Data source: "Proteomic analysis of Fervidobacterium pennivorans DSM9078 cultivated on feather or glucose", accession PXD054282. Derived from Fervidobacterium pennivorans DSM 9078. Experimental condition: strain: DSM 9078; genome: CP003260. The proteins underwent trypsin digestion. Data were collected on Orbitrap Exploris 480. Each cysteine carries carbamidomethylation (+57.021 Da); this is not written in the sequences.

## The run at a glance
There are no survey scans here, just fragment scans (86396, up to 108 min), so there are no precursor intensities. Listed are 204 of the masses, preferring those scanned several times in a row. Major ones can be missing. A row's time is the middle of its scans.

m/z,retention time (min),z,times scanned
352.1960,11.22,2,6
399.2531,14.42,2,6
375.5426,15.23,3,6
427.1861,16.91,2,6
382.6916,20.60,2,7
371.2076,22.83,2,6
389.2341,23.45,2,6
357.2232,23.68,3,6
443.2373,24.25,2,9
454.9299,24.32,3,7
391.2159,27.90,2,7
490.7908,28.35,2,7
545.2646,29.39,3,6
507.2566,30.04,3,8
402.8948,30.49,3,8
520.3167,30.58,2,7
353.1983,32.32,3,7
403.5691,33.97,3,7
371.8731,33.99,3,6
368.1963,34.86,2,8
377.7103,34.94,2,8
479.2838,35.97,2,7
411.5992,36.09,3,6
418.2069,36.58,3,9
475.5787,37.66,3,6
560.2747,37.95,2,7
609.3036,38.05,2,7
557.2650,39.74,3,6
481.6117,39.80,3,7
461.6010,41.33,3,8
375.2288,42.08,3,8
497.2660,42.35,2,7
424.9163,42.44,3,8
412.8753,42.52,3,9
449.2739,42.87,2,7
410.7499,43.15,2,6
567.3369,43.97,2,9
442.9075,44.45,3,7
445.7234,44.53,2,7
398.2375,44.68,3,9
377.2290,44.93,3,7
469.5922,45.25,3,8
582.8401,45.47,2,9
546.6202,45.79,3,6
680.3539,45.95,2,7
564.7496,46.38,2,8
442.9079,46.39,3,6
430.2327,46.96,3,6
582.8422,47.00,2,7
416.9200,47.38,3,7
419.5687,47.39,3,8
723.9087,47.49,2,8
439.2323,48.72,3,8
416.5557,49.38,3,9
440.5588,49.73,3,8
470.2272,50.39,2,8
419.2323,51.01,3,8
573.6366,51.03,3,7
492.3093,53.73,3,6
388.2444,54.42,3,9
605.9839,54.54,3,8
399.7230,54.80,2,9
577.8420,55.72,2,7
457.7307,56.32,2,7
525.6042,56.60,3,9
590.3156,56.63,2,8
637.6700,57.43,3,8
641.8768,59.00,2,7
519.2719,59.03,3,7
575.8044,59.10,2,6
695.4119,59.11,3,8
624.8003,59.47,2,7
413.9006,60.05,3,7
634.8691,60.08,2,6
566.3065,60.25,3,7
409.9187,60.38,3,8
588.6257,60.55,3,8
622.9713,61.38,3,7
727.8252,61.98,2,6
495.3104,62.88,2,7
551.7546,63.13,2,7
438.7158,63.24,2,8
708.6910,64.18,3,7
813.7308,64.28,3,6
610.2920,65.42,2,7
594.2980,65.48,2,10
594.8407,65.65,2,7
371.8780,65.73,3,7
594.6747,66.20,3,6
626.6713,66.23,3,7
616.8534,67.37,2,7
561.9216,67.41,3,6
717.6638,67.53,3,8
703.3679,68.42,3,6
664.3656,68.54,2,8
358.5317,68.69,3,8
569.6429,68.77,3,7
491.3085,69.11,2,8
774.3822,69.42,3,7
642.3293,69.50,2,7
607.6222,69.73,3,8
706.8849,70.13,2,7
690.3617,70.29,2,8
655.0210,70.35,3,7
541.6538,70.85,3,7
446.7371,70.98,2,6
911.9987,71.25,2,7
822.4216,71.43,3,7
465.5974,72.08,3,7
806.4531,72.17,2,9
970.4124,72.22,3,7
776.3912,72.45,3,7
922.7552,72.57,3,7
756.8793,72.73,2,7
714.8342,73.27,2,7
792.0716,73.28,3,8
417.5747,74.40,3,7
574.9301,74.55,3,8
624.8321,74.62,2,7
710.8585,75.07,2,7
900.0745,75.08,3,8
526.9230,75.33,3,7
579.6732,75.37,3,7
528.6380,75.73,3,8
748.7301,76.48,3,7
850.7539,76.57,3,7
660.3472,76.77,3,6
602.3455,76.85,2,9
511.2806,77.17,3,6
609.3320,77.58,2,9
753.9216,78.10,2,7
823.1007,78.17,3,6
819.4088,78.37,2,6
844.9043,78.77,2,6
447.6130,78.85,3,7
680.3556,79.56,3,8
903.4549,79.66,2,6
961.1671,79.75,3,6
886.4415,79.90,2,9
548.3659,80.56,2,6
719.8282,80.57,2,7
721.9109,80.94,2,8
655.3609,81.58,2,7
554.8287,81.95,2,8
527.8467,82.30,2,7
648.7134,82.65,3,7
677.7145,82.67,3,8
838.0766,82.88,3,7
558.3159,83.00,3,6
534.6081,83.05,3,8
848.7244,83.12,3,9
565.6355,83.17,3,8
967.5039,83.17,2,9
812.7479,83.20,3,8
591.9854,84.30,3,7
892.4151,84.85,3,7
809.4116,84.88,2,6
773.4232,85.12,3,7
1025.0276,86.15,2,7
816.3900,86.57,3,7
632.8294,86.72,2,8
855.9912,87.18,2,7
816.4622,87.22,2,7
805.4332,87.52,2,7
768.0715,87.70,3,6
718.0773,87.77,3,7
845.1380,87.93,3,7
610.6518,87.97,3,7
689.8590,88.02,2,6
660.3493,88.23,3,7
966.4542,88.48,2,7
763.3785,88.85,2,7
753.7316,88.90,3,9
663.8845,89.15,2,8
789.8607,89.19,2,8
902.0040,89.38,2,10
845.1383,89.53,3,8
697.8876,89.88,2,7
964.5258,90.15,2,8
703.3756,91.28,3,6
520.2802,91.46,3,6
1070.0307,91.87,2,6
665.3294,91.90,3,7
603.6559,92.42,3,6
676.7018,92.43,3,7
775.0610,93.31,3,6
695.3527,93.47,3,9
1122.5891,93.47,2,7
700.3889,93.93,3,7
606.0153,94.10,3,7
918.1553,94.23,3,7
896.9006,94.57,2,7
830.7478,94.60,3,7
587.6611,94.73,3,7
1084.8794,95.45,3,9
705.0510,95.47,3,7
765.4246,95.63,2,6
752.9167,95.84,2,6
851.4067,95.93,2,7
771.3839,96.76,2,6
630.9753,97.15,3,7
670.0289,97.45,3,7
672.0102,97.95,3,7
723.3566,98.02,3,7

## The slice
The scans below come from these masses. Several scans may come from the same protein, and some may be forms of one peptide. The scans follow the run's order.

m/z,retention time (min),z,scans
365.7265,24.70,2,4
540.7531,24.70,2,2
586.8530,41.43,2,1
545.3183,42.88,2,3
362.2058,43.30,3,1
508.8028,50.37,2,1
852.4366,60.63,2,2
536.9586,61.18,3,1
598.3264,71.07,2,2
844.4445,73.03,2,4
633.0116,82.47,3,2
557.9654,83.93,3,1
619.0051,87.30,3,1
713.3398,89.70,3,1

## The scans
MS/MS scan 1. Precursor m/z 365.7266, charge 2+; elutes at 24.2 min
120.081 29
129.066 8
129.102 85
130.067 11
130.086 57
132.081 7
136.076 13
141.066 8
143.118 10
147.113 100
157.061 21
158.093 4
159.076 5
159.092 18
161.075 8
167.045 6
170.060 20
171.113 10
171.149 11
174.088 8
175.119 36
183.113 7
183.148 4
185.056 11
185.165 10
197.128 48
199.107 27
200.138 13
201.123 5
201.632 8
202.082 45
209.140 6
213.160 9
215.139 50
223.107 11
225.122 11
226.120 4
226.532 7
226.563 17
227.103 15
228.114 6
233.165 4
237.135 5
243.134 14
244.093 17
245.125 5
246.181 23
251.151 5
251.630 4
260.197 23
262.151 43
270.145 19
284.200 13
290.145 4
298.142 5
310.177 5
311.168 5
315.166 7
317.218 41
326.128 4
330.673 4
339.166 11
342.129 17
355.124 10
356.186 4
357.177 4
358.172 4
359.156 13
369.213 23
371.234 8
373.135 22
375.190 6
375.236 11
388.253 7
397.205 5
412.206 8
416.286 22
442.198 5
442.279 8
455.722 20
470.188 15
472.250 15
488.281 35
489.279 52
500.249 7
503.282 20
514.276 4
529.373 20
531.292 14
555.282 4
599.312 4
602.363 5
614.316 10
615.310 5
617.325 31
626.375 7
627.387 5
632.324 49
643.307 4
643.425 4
Marked peaks: 147.113 = y(1) +K | 246.181 = y(2) +V | 317.218 = y(3) +A | 416.286 = y(4) +V | 529.373 = y(5) +L | 202.082 = b(2) +SN | 315.166 = b(3) +L | 129.102 = y(1)-H2O | 130.086 = y(1)-NH3 | 185.056 = b(2)-NH3 | 298.142 = b(3)-NH3 | 397.205 = b(4)-NH3 | 174.088 = a(2)
Possible peptides: {"SNLVAVK": "99%"}

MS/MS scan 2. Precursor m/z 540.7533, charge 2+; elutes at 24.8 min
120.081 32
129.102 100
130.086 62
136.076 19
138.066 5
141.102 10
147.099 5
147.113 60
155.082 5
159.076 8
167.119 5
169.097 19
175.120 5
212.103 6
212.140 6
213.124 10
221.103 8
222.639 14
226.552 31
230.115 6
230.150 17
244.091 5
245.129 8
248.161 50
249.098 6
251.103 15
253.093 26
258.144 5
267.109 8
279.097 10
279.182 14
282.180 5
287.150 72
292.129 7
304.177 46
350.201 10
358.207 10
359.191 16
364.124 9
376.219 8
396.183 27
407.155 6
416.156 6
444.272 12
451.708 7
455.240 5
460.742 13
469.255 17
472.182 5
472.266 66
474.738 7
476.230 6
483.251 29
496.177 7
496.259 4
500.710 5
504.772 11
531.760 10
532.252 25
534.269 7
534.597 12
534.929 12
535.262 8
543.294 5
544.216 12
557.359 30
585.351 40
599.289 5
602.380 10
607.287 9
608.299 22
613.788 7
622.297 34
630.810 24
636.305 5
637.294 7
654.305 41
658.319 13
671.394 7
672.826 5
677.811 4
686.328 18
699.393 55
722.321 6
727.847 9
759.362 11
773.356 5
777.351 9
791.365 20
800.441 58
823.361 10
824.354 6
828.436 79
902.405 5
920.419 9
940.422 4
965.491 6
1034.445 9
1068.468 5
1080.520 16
Marked peaks: no ion series assigned
Possible peptides: no peptide assigned
Part of the spectrum fits: FRPAINEHDYQTK (3+), giving 147.113 = y(1) | 248.161 = y(2) | 304.177 = b(2) | 376.219 = y(3) | 472.266 = b(4) | 585.351 = b(5) | 654.305 = y(5) | 699.393 = b(6) | 791.365 = y(6) | 828.436 = b(7) | 965.491 = b(8) | 1080.520 = b(9)

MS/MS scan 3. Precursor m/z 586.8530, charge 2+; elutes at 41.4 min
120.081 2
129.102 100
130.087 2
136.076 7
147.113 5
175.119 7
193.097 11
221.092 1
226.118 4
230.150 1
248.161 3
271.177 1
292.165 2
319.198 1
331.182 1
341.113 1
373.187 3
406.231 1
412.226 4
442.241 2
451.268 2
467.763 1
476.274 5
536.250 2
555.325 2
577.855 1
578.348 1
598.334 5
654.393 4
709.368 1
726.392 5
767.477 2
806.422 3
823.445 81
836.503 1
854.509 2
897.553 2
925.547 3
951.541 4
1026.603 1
Marked peaks: 147.113 = y(1) +K | 248.161 = y(2) +T | 319.198 = y(3) +A | 406.231 = y(4) +S | 442.241 = b(4) | 555.325 = b(5) +I | 654.393 = b(6) +V | 767.477 = b(7) +L | 854.509 = b(8) +S | 925.547 = b(9) +A | 1026.603 = b(10) +T | 129.102 = y(1)-H2O | 130.087 = y(1)-NH3 | 230.150 = y(2)-H2O | 836.503 = b(8)-H2O | 897.553 = a(9)
Possible peptides: {"RAVDIVLSATK": "90%"}
Probably mixed in: GYKPQFYIR (2+), giving 175.119 = y(1) | 221.092 = b(2) | 451.268 = y(3) | 598.334 = y(4) | 726.392 = y(5) | 823.445 = y(6) | 951.541 = y(7)

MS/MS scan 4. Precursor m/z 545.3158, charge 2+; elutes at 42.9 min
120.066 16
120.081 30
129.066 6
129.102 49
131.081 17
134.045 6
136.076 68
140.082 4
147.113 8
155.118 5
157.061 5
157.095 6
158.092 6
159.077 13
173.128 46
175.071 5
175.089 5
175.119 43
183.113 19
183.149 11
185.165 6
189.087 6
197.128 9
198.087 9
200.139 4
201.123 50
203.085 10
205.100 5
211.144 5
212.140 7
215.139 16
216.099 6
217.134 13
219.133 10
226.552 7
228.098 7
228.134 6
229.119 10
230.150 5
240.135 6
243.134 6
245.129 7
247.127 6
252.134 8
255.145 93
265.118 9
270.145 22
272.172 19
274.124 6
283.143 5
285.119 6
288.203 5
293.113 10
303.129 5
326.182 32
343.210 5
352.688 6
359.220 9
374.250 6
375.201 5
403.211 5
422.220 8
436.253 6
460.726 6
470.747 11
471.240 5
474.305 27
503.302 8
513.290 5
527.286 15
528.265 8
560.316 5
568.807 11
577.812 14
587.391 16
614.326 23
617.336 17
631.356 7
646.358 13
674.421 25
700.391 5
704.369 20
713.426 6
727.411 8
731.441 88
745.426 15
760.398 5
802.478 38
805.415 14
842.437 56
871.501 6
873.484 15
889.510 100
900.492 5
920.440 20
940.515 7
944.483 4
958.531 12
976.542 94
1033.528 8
Marked peaks: 175.119 = y(1) +R | 288.203 = y(2) +I | 474.305 = y(4) +SV | 587.391 = y(5) +I | 674.421 = y(6) +S | 731.441 = y(7) +G | 802.478 = y(8) +A | 889.510 = y(9) +S | 976.542 = y(10) +S | 201.123 = b(2) +IS | 158.092 = y(1)-NH3 | 713.426 = y(7)-H2O | 871.501 = y(9)-H2O | 436.253 = y(9)-H2O++ | 958.531 = y(10)-H2O | 183.113 = b(2)-H2O | 270.145 = b(3)-H2O | 173.128 = a(2) | 198.087 = internal SAG-H2O | 216.099 = internal SAG | 303.129 = internal SSAG
Possible peptides: {"ISSAGSISVIR": "99%"}

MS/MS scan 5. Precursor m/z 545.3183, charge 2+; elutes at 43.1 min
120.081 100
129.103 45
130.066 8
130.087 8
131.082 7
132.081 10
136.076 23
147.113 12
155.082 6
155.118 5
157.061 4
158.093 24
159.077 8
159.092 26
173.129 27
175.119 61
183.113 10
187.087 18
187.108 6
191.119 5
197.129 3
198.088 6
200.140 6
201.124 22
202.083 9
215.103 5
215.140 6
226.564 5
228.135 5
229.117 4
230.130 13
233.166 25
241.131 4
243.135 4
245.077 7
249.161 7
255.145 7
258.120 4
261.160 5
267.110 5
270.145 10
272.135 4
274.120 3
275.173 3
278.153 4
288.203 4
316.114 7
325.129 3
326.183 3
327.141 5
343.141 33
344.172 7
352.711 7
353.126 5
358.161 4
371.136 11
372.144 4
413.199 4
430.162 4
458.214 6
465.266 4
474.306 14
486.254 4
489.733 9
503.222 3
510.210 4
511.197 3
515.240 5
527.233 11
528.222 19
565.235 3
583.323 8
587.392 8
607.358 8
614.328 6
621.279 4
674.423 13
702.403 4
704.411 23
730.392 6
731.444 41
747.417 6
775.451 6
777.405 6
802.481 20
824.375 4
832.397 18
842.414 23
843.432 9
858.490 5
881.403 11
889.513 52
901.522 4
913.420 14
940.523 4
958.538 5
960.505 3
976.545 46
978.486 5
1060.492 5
The same precursor as scan 4 and at about the same time. Recurring here: that scan's y(2), y(4), y(5), y(6), y(7), y(8), y(9) and y(10).
Marked peaks: 175.119 = y(1) +R | 288.203 = y(2) +I | 474.306 = y(4) +SV | 587.392 = y(5) +I | 674.423 = y(6) +S | 731.444 = y(7) +G | 802.481 = y(8) +A | 889.513 = y(9) +S | 976.545 = y(10) +S | 201.124 = b(2) +IS | 158.093 = y(1)-NH3 | 958.538 = y(10)-H2O | 183.113 = b(2)-H2O | 270.145 = b(3)-H2O | 173.129 = a(2)
Possible peptides: {"ISSAGSISVIR": "99%"}

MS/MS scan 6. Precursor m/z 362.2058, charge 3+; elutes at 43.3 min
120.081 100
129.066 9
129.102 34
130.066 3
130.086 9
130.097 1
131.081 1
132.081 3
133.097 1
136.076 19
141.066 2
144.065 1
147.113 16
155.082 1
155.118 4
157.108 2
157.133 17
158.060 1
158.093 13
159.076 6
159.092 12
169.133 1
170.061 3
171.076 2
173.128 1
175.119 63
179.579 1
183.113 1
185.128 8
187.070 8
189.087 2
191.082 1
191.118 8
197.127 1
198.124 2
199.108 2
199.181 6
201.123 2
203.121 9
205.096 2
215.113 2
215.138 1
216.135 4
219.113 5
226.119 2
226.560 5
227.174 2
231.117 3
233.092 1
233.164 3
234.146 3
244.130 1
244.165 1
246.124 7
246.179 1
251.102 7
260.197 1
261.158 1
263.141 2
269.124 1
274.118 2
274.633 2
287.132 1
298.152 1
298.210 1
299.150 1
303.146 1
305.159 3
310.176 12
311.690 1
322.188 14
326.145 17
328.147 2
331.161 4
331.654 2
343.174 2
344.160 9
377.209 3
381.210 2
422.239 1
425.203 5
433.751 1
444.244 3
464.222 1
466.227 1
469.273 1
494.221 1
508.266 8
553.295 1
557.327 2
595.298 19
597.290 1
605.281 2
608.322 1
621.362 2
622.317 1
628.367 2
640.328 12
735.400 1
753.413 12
Marked peaks: 147.113 = y(1) +K | 310.176 = y(2) +Y | 425.203 = y(3) +D | 553.295 = y(4) +K | 640.328 = y(5) +S | 753.413 = y(6) +L | 377.209 = y(6)++ | 433.751 = y(7)++ +L | 469.273 = y(8)++ +A | 219.113 = b(2) +FA | 129.102 = y(1)-H2O | 130.086 = y(1)-NH3 | 622.317 = y(5)-H2O | 735.400 = y(6)-H2O | 191.118 = a(2) | 298.210 = internal ALL | 331.161 = internal SKD | 444.244 = internal LSKD | 494.221 = internal SKDY | 120.081 = imm. F | 136.076 = imm. Y
Possible peptides: {"FALLSKDYK": "99%"}

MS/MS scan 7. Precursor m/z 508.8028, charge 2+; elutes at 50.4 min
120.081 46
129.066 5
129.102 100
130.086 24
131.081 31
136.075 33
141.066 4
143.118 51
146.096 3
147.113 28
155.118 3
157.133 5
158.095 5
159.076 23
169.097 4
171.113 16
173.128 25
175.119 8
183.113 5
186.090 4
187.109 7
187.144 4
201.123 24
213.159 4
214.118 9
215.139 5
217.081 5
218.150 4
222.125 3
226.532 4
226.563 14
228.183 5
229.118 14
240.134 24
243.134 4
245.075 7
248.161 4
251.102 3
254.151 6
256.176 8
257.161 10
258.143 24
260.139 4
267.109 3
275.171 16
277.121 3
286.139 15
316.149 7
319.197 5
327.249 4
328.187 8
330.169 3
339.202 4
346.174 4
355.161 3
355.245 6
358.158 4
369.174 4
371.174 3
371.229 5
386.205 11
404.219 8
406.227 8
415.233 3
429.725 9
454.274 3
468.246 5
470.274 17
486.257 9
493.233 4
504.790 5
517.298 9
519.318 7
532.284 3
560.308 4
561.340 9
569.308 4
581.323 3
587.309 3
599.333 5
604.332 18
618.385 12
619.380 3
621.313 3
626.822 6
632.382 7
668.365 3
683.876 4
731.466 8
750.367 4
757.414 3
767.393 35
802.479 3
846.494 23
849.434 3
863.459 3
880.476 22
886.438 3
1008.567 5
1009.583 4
Compared with scan 3, the neutral mass is about 156.10 Da lighter. The peaks in common include scan 3's y(1), y(2), y(3) and y(4). Shifted by that mass: scan 3's b(4) to 286.139 (b(3) here).
Marked peaks: 147.113 = y(1) +K | 248.161 = y(2) +T | 319.197 = y(3) +A | 406.227 = y(4) +S | 519.318 = y(5) +L | 618.385 = y(6) +V | 731.466 = y(7) +I | 846.494 = y(8) +D | 171.113 = b(2) +AV | 286.139 = b(3) +D | 129.102 = y(1)-H2O | 130.086 = y(1)-NH3 | 415.233 = y(8)-NH3++ | 143.118 = a(2) | 258.143 = a(3) | 328.187 = internal VDI | 371.229 = internal VLSA
Possible peptides: {"AVDIVLSATK": "99%"}
Probably mixed in: ASLDEKIYSLEQK (3+), giving 159.076 = b(2) | 275.171 = y(2) | 517.298 = y(4) | 604.332 = y(5) | 767.393 = y(6) | 880.476 = y(7) | 1008.567 = y(8)

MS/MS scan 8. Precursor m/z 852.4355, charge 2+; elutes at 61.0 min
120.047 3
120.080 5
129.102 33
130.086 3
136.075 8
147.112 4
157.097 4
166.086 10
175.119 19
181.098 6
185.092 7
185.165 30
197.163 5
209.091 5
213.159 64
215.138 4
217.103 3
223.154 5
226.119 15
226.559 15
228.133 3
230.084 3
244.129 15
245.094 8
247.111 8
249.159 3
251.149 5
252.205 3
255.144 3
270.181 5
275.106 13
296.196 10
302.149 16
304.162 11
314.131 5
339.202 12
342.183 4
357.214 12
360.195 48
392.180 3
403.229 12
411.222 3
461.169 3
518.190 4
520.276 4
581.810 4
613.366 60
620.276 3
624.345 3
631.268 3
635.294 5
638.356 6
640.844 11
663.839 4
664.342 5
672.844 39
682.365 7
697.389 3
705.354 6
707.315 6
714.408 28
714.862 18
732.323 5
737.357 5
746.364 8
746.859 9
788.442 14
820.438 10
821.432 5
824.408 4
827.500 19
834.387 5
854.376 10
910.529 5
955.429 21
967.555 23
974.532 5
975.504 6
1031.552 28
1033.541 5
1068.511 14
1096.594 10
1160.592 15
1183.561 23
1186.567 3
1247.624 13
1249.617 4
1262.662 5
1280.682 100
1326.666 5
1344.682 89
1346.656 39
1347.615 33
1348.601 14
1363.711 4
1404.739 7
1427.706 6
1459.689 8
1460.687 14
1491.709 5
Marked peaks: 175.119 = y(1) +R | 304.162 = y(2) +E | 403.229 = y(3) +V | 613.366 = y(5) +PI | 714.408 = y(6) +T | 827.500 = y(7) +L | 974.532 = y(8) +M(+15.99) | 1031.552 = y(9) +G | 1160.592 = y(10) +E | 1247.624 = y(11) +S | 1344.682 = y(12) +P | 672.844 = y(12)++ | 1491.709 = y(13) +M(+15.99) | 746.364 = y(13)++ | 213.159 = b(2) +IV | 360.195 = b(3) +M(+15.99) | 697.389 = y(6)-NH3 | 910.529 = y(8)-CH4SO | 967.555 = y(9)-CH4SO | 1096.594 = y(10)-CH4SO | 1280.682 = y(12)-CH4SO | 1326.666 = y(12)-H2O | 640.844 = y(12)-CH4SO++ | 663.839 = y(12)-H2O++ | 737.357 = y(13)-H2O++ | 296.196 = b(3)-CH4SO | 342.183 = b(3)-H2O | 185.165 = a(2) | 820.438 = prec-CH4SO++ | 157.097 = internal PS-CO | 185.092 = internal PS | 215.138 = internal LT | 245.094 = internal M(+15.99)P | 247.111 = internal VM(+15.99) | 314.131 = internal PSE | 461.169 = internal M(+15.99)PSE | 518.190 = internal PSEGM(+15.99) | 664.342 = y(12)-H2O++ 13C | 746.859 = y(13)++ 13C
Possible peptides: {"IVM(+15.99)PSEGM(+15.99)LTPIVER": "99%"}

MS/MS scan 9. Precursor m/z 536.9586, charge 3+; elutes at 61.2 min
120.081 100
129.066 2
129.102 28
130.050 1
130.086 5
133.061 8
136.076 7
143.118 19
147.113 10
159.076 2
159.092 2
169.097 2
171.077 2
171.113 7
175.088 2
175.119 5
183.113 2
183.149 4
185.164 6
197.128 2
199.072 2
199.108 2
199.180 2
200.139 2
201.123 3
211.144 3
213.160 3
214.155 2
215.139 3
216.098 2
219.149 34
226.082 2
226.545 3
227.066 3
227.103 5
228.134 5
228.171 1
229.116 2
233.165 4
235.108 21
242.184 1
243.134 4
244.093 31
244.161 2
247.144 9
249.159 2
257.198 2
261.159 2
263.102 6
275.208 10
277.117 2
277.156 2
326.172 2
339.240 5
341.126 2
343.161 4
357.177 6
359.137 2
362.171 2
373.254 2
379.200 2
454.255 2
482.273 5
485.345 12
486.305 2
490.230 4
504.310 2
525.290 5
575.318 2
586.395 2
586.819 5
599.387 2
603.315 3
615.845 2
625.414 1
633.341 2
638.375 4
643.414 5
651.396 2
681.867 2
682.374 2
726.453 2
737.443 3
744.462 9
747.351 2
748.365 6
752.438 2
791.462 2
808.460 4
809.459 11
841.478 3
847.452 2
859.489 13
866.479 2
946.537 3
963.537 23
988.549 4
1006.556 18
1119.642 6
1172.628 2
Marked peaks: 147.113 = y(1) +K | 275.208 = y(2) +K | 485.345 = y(4) +PI | 586.395 = y(5) +T | 643.414 = y(6) +G | 744.462 = y(7) +T | 859.489 = y(8) +D | 1006.556 = y(9) +F | 1119.642 = y(10) +I | 681.867 = y(12)++ +DQ | 247.144 = b(2) +FV | 362.171 = b(3) +D | 490.230 = b(4) +Q | 603.315 = b(5) +I | 129.102 = y(1)-H2O | 130.086 = y(1)-NH3 | 257.198 = y(2)-H2O | 726.453 = y(7)-H2O | 841.478 = y(8)-H2O | 988.549 = y(9)-H2O | 615.845 = y(11)-NH3++ | 219.149 = a(2) | 575.318 = a(5) | 159.076 = internal TG | 171.113 = internal TP-CO | 183.149 = internal PI-CO | 199.108 = internal TP | 211.144 = internal PI | 216.098 = internal DQ-CO | 233.165 = internal IF-CO | 235.108 = internal FD-CO | 242.184 = internal IK | 244.093 = internal DQ | 261.159 = internal IF | 263.102 = internal FD | 339.240 = internal PIK | 343.161 = internal VDQ | 357.177 = internal DQI | 120.081 = imm. F | 682.374 = y(12)++ 13C
Possible peptides: {"FVDQIFDTGTPIKK": "99%"}

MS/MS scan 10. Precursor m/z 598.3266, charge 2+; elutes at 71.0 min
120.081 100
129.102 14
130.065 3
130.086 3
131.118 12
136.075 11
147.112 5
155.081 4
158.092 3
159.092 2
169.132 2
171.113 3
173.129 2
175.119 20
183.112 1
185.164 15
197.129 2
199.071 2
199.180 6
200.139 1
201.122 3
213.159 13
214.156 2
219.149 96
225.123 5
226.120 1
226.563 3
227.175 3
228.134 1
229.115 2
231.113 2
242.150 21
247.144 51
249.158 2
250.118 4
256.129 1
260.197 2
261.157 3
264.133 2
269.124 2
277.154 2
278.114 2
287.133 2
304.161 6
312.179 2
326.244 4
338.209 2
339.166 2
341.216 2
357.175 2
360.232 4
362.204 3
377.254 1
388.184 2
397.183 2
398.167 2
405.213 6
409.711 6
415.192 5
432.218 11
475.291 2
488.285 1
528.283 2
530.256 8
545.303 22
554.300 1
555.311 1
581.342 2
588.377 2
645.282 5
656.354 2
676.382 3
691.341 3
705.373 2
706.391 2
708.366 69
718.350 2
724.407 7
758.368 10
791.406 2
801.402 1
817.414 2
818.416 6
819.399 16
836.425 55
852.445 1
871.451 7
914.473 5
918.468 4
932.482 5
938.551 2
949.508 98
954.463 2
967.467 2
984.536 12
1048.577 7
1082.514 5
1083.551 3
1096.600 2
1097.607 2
Marked peaks: 175.119 = y(1) +R | 304.161 = y(2) +E | 432.218 = y(3) +Q | 545.303 = y(4) +L | 708.366 = y(5) +Y | 836.425 = y(6) +Q | 949.508 = y(7) +L | 1048.577 = y(8) +V | 247.144 = b(2) +FV | 360.232 = b(3) +L | 488.285 = b(4) +Q | 158.092 = y(1)-NH3 | 287.133 = y(2)-NH3 | 415.192 = y(3)-NH3 | 691.341 = y(5)-NH3 | 818.416 = y(6)-H2O | 819.399 = y(6)-NH3 | 409.711 = y(6)-H2O++ | 932.482 = y(7)-NH3 | 219.149 = a(2) | 185.164 = internal VL-CO | 213.159 = internal VL | 249.158 = internal YL-CO | 277.154 = internal YL | 341.216 = internal VLQ | 120.081 = imm. F | 136.075 = imm. Y
Possible peptides: {"FVLQYLQER": "99%"}
Probably mixed in: IGAYDGIMSLR (2+), giving 171.113 = b(2) | 242.150 = b(3) | 405.213 = b(4) | 676.382 = y(6) | 791.406 = y(7)

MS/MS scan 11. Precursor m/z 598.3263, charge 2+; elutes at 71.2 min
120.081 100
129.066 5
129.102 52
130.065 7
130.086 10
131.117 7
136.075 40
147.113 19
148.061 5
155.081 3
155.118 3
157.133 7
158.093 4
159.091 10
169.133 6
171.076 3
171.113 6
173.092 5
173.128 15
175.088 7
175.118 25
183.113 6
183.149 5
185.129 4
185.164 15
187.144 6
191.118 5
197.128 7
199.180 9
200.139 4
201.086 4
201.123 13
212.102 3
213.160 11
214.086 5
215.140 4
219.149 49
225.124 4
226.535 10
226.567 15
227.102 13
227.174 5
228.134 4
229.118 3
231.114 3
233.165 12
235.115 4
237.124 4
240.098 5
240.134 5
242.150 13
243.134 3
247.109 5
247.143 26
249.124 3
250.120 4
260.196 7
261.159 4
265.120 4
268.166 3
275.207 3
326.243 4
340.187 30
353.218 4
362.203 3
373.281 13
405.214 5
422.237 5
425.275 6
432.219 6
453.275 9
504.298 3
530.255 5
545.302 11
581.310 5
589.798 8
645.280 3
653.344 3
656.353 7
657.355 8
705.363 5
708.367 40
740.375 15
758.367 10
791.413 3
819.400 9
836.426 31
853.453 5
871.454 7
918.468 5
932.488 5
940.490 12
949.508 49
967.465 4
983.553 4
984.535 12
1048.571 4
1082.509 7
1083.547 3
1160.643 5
Same precursor as scan 10 and at about the same time. Recurring here: that scan's b(2), y(1), y(3), y(4), y(5), y(6), y(7) and y(8).
Marked peaks: 175.118 = y(1) +R | 432.219 = y(3) +QE | 545.302 = y(4) +L | 708.367 = y(5) +Y | 836.426 = y(6) +Q | 949.508 = y(7) +L | 1048.571 = y(8) +V | 247.143 = b(2) +FV | 158.093 = y(1)-NH3 | 819.400 = y(6)-NH3 | 932.488 = y(7)-NH3 | 219.149 = a(2) | 405.214 = internal LQY | 120.081 = imm. F | 136.075 = imm. Y
Possible peptides: {"FVLQYLQER": "99%"}

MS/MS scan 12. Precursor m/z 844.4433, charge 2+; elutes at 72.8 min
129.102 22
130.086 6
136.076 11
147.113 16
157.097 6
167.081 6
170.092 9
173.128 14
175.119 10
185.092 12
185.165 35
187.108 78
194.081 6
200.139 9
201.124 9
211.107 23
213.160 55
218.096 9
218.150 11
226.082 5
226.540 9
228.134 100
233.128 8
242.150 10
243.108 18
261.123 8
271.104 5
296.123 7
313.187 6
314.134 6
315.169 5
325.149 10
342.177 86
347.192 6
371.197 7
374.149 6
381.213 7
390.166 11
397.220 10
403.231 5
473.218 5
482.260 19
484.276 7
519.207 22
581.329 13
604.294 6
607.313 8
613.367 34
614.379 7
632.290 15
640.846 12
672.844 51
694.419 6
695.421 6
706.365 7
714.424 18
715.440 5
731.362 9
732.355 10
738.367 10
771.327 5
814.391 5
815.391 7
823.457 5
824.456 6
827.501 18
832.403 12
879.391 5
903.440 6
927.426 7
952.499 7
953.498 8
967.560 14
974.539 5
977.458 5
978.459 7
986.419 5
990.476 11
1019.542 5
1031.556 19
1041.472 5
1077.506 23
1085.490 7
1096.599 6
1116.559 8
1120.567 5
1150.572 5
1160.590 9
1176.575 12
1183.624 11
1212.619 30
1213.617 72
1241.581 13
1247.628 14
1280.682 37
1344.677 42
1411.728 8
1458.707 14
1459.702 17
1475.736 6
Compared with scan 8, the neutral mass is about 15.98 Da lighter. Shared peaks include that scan's y(6), y(7), y(8), y(9), y(10), y(11), y(12) and y(12)++. Shifted by that mass, divided by the ion's charge: that scan's y(13) to 1475.736, y(13)++ to 738.367.
Marked peaks: 175.119 = y(1) +R | 403.231 = y(3) +VE | 613.367 = y(5) +PI | 714.424 = y(6) +T | 827.501 = y(7) +L | 974.539 = y(8) +M(+15.99) | 1031.556 = y(9) +G | 1160.590 = y(10) +E | 1247.628 = y(11) +S | 1344.677 = y(12) +P | 672.844 = y(12)++ | 1475.736 = y(13) +M | 738.367 = y(13)++ | 213.160 = b(2) +IV | 967.560 = y(9)-CH4SO | 1096.599 = y(10)-CH4SO | 1183.624 = y(11)-CH4SO | 1280.682 = y(12)-CH4SO | 640.846 = y(12)-CH4SO++ | 1411.728 = y(13)-CH4SO | 1458.707 = y(13)-NH3 | 706.365 = y(13)-CH4SO++ | 185.165 = a(2) | 296.123 = internal PSE-H2O | 314.134 = internal PSE | 1459.702 = y(13)-NH3 13C
Possible peptides: {"IVMPSEGM(+15.99)LTPIVER": "99%"}
Probably mixed in: VQNMPYEEIVTYAK (2+), giving 147.113 = y(1) | 218.150 = y(2) | 228.134 = b(2) | 342.177 = b(3) | 381.213 = y(3) | 473.218 = b(4) | 482.260 = y(4) | 581.329 = y(5) | 823.457 = y(7) | 952.499 = y(8) | 1212.619 = y(10)

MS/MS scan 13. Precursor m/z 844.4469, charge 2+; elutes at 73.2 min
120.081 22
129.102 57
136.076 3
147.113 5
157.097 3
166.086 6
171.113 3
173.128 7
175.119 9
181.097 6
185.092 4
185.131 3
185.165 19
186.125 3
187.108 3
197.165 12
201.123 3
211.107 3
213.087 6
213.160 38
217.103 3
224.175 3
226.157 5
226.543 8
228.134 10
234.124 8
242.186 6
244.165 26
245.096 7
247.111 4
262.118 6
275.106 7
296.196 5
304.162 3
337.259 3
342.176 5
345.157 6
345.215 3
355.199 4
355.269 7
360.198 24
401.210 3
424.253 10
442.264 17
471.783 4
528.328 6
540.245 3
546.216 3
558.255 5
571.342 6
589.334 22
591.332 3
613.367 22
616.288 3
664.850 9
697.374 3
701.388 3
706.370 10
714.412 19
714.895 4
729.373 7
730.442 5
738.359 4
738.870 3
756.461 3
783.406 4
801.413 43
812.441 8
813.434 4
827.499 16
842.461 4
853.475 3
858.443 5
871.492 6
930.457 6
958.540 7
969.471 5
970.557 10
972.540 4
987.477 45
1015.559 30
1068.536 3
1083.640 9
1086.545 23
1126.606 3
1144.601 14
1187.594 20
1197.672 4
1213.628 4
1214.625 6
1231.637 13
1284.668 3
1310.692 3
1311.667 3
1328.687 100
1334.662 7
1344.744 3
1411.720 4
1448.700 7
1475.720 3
The same precursor as scan 12 and at about the same time. A modification may sit on another residue here, which would move the fragments between the two sites. Shared peaks include that scan's b(2), y(1), y(5), y(6), y(7), y(13) and y(13)++.
Marked peaks: 175.119 = y(1) +R | 304.162 = y(2) +E | 613.367 = y(5) +PIV | 714.412 = y(6) +T | 827.499 = y(7) +L | 958.540 = y(8) +M | 1015.559 = y(9) +G | 1144.601 = y(10) +E | 1231.637 = y(11) +S | 1328.687 = y(12) +P | 664.850 = y(12)++ | 1475.720 = y(13) +M(+15.99) | 738.359 = y(13)++ | 213.160 = b(2) +IV | 360.198 = b(3) +M(+15.99) | 1213.628 = y(11)-H2O | 1311.667 = y(12)-NH3 | 1411.720 = y(13)-CH4SO | 706.370 = y(13)-CH4SO++ | 296.196 = b(3)-CH4SO | 185.165 = a(2) | 812.441 = prec-CH4SO++ | 1214.625 = y(11)-H2O 13C
Possible peptides: {"IVM(+15.99)PSEGMLTPIVER": "90%"}

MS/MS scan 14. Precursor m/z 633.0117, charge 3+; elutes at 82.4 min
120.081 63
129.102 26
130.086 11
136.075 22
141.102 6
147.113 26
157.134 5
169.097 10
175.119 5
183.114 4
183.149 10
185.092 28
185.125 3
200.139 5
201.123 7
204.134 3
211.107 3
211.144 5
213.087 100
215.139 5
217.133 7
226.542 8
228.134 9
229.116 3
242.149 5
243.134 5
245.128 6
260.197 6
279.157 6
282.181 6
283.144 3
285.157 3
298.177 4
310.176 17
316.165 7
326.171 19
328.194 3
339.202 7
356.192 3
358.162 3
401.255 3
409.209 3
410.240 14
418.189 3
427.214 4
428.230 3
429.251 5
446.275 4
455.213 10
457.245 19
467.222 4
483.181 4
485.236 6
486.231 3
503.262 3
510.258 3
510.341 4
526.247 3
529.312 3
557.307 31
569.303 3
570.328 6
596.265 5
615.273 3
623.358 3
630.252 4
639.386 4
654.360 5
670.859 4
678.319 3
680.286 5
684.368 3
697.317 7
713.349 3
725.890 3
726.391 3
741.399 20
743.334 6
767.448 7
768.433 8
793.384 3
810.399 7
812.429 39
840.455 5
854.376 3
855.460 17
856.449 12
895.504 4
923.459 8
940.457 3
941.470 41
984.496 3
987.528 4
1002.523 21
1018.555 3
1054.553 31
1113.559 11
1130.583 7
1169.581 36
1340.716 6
Marked peaks: 147.113 = y(1) +K | 260.197 = y(2) +L | 510.341 = y(4) +HI | 639.386 = y(5) +E | 768.433 = y(6) +E | 855.460 = y(7) +S | 428.230 = y(7)++ | 1002.523 = y(8) +F | 1130.583 = y(9) +Q | 1340.716 = y(11) +PL | 670.859 = y(11)++ | 245.128 = b(2) +FP | 316.165 = b(3) +A | 429.251 = b(4) +I | 557.307 = b(5) +Q | 654.360 = b(6) +P | 767.448 = b(7) +L | 895.504 = b(8) +Q | 129.102 = y(1)-H2O | 130.086 = y(1)-NH3 | 1113.559 = y(9)-NH3 | 725.890 = y(12)-H2O++ | 726.391 = y(12)-NH3++ | 217.133 = a(2) | 401.255 = a(4) | 529.312 = a(5) | 282.181 = internal PAI | 339.202 = internal IQP | 410.240 = internal PAIQ | 483.181 = internal SEEH | 120.081 = imm. F
Possible peptides: {"FPAIQPLQFSEEHILK": "99%"}

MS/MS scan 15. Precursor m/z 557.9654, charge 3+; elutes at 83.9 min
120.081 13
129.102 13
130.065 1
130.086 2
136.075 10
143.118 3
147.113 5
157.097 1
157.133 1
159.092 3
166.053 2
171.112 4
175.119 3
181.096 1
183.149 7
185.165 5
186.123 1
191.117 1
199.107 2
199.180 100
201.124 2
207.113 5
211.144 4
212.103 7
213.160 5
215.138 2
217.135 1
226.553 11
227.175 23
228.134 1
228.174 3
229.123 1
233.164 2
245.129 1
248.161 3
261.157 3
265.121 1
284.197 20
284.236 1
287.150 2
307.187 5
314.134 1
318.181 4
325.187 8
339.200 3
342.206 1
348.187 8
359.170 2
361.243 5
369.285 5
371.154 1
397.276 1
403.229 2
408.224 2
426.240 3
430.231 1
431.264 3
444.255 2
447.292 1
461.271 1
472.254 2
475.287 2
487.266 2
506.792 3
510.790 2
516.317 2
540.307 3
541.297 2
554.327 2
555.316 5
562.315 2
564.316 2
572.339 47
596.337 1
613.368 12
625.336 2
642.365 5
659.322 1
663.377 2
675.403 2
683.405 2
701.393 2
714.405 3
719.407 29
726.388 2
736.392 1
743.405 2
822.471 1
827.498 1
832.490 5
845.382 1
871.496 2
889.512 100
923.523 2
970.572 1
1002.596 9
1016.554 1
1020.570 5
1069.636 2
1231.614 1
Against scan 12, this peptide measures about 16.00 Da lighter. Shared peaks include scan 12's b(2), y(1), y(3), y(5) and y(7).
Marked peaks: 175.119 = y(1) +R | 403.229 = y(3) +VE | 516.317 = y(4) +I | 613.368 = y(5) +P | 307.187 = y(5)++ | 714.405 = y(6) +T | 827.498 = y(7) +L | 213.160 = b(2) +IV | 845.382 = b(8) | 596.337 = y(5)-NH3 | 185.165 = a(2)
Possible peptides: {"IVMPSEGMLTPIVER": "90%"}
Probably mixed in: LIGLFPNLTK (2+), giving 147.113 = y(1) | 227.175 = b(2) | 248.161 = y(2) | 284.197 = b(3) | 361.243 = y(3) | 475.287 = y(4) | 572.339 = y(5) | 719.407 = y(6) | 832.490 = y(7) | 889.512 = y(8) | 1002.596 = y(9)

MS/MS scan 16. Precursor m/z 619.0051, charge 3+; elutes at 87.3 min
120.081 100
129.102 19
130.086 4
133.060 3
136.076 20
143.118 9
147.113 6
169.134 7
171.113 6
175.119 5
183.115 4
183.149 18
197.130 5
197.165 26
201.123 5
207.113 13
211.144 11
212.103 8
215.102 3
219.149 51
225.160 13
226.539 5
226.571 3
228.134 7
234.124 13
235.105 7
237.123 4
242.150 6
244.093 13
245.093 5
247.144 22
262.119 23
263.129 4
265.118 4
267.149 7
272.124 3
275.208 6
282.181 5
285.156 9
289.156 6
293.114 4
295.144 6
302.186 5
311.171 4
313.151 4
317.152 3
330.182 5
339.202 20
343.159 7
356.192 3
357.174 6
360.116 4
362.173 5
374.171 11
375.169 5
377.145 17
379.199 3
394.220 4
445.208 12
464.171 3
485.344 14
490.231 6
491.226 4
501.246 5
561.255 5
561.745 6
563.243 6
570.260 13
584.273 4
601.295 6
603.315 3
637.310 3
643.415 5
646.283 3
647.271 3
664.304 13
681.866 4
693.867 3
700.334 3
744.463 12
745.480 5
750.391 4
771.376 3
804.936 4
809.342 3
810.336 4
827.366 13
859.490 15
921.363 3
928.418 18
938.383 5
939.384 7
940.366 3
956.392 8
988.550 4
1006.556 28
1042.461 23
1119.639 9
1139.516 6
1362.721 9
Against scan 9, this peptide measures about 246.14 Da heavier. Shared peaks include that scan's y(2), y(4), y(6), y(7), y(8), y(9), y(10) and y(12)++.
Marked peaks: 147.113 = y(1) +K | 275.208 = y(2) +K | 485.344 = y(4) +PI | 643.415 = y(6) +GT | 744.463 = y(7) +T | 859.490 = y(8) +D | 1006.556 = y(9) +F | 1119.639 = y(10) +I | 1362.721 = y(12) +DQ | 681.866 = y(12)++ | 804.936 = y(14)++ +FV | 247.144 = b(2) +VF | 129.102 = y(1)-H2O | 130.086 = y(1)-NH3 | 988.550 = y(9)-H2O | 219.149 = a(2) | 343.159 = internal VDQ | 357.174 = internal DQI | 362.173 = internal FVD | 490.231 = internal FVDQ | 120.081 = imm. F
Possible peptides: {"VFFVDQIFDTGTPIKK": "99%"}

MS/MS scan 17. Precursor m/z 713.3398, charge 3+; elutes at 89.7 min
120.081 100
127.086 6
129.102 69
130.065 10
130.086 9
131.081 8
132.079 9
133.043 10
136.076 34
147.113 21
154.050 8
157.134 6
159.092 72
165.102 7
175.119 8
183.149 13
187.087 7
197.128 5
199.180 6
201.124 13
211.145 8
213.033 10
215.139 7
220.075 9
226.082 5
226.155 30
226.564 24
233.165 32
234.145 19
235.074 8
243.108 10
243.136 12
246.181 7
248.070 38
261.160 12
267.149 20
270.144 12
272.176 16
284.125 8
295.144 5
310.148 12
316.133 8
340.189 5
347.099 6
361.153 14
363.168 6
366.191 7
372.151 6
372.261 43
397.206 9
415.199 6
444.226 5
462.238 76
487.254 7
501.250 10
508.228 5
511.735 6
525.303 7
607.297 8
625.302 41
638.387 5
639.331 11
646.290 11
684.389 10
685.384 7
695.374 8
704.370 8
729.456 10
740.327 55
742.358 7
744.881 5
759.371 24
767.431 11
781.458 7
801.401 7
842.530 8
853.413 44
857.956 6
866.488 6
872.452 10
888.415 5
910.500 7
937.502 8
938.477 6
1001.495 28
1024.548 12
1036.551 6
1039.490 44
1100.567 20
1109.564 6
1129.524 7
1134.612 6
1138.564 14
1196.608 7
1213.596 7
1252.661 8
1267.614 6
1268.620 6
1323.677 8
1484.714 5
Marked peaks: 147.113 = y(1) +K | 372.261 = y(3) +PK | 781.458 = y(6) +YFV | 910.500 = y(7) +E | 1024.548 = y(8) +N | 1252.661 = y(10) +DL | 1323.677 = y(11) +A | 742.358 = y(12)++ +C | 248.070 = b(2) +SC | 361.153 = b(3) +L | 508.228 = b(4) +F | 129.102 = y(1)-H2O | 130.086 = y(1)-NH3 | 220.075 = a(2) | 347.099 = internal CAD | 120.081 = imm. F | 133.043 = imm. C(cam) | 136.076 = imm. Y
Possible peptides: {"SCLFFCADLNEYFVPKK": "99%"}
Probably mixed in: SM(+15.99)KPGEILEVWIDYPMSK (3+), giving 234.145 = y(2) | 235.074 = b(2) | 363.168 = b(3) | 462.238 = y(4) | 625.302 = y(5) | 646.290 = b(6) | 740.327 = y(6) | 759.371 = b(7) | 853.413 = y(7) | 872.452 = b(8) | 1001.495 = b(9) | 1039.490 = y(8) | 1100.567 = b(10) | 1138.564 = y(9)

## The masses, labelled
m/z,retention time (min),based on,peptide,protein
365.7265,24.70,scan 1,SNLVAVK,"Deacetylase, histone deacetylase/acetoin utilization protein (H9UC59)"
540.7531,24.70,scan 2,no label,-
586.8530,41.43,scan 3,RAVDIVLSATK,"Deacetylase, histone deacetylase/acetoin utilization protein (H9UC59)"
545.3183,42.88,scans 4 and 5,ISSAGSISVIR,DUF4912 domain-containing protein (H9UCQ0)
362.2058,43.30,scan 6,FALLSKDYK,"Deacetylase, histone deacetylase/acetoin utilization protein (H9UC59)"
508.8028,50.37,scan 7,AVDIVLSATK,"Deacetylase, histone deacetylase/acetoin utilization protein (H9UC59)"
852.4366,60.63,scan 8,IVM(+15.99)PSEGM(+15.99)LTPIVER,DUF4912 domain-containing protein (H9UCQ0)
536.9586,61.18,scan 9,FVDQIFDTGTPIKK,"Deacetylase, histone deacetylase/acetoin utilization protein (H9UC59)"
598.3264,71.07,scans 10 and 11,FVLQYLQER,"Deacetylase, histone deacetylase/acetoin utilization protein (H9UC59)"
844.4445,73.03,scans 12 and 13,IVMPSEGM(+15.99)LTPIVER,DUF4912 domain-containing protein (H9UCQ0)
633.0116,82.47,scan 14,FPAIQPLQFSEEHILK,"Deacetylase, histone deacetylase/acetoin utilization protein (H9UC59)"
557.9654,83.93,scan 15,IVMPSEGMLTPIVER,DUF4912 domain-containing protein (H9UCQ0)
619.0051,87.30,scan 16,VFFVDQIFDTGTPIKK,"Deacetylase, histone deacetylase/acetoin utilization protein (H9UC59)"
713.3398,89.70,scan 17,SCLFFCADLNEYFVPKK,"Deacetylase, histone deacetylase/acetoin utilization protein (H9UC59)"

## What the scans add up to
- Scans 1, 3, 6, 7, 9, 10, 11, 14, 16 and 17: 9 peptides of Deacetylase, histone deacetylase/acetoin utilization protein (Ferpe_0993, H9UC59). These scans cover residues 7-23, 42-66, 91-106, 114-124, 277-285 and 312-318 of its 327 residues.
- Scans 4, 5, 8, 12, 13 and 15: 2 peptides of DUF4912 domain-containing protein (Ferpe_1205, H9UCQ0). These scans cover residues 218-232 and 246-256 of its 262 residues.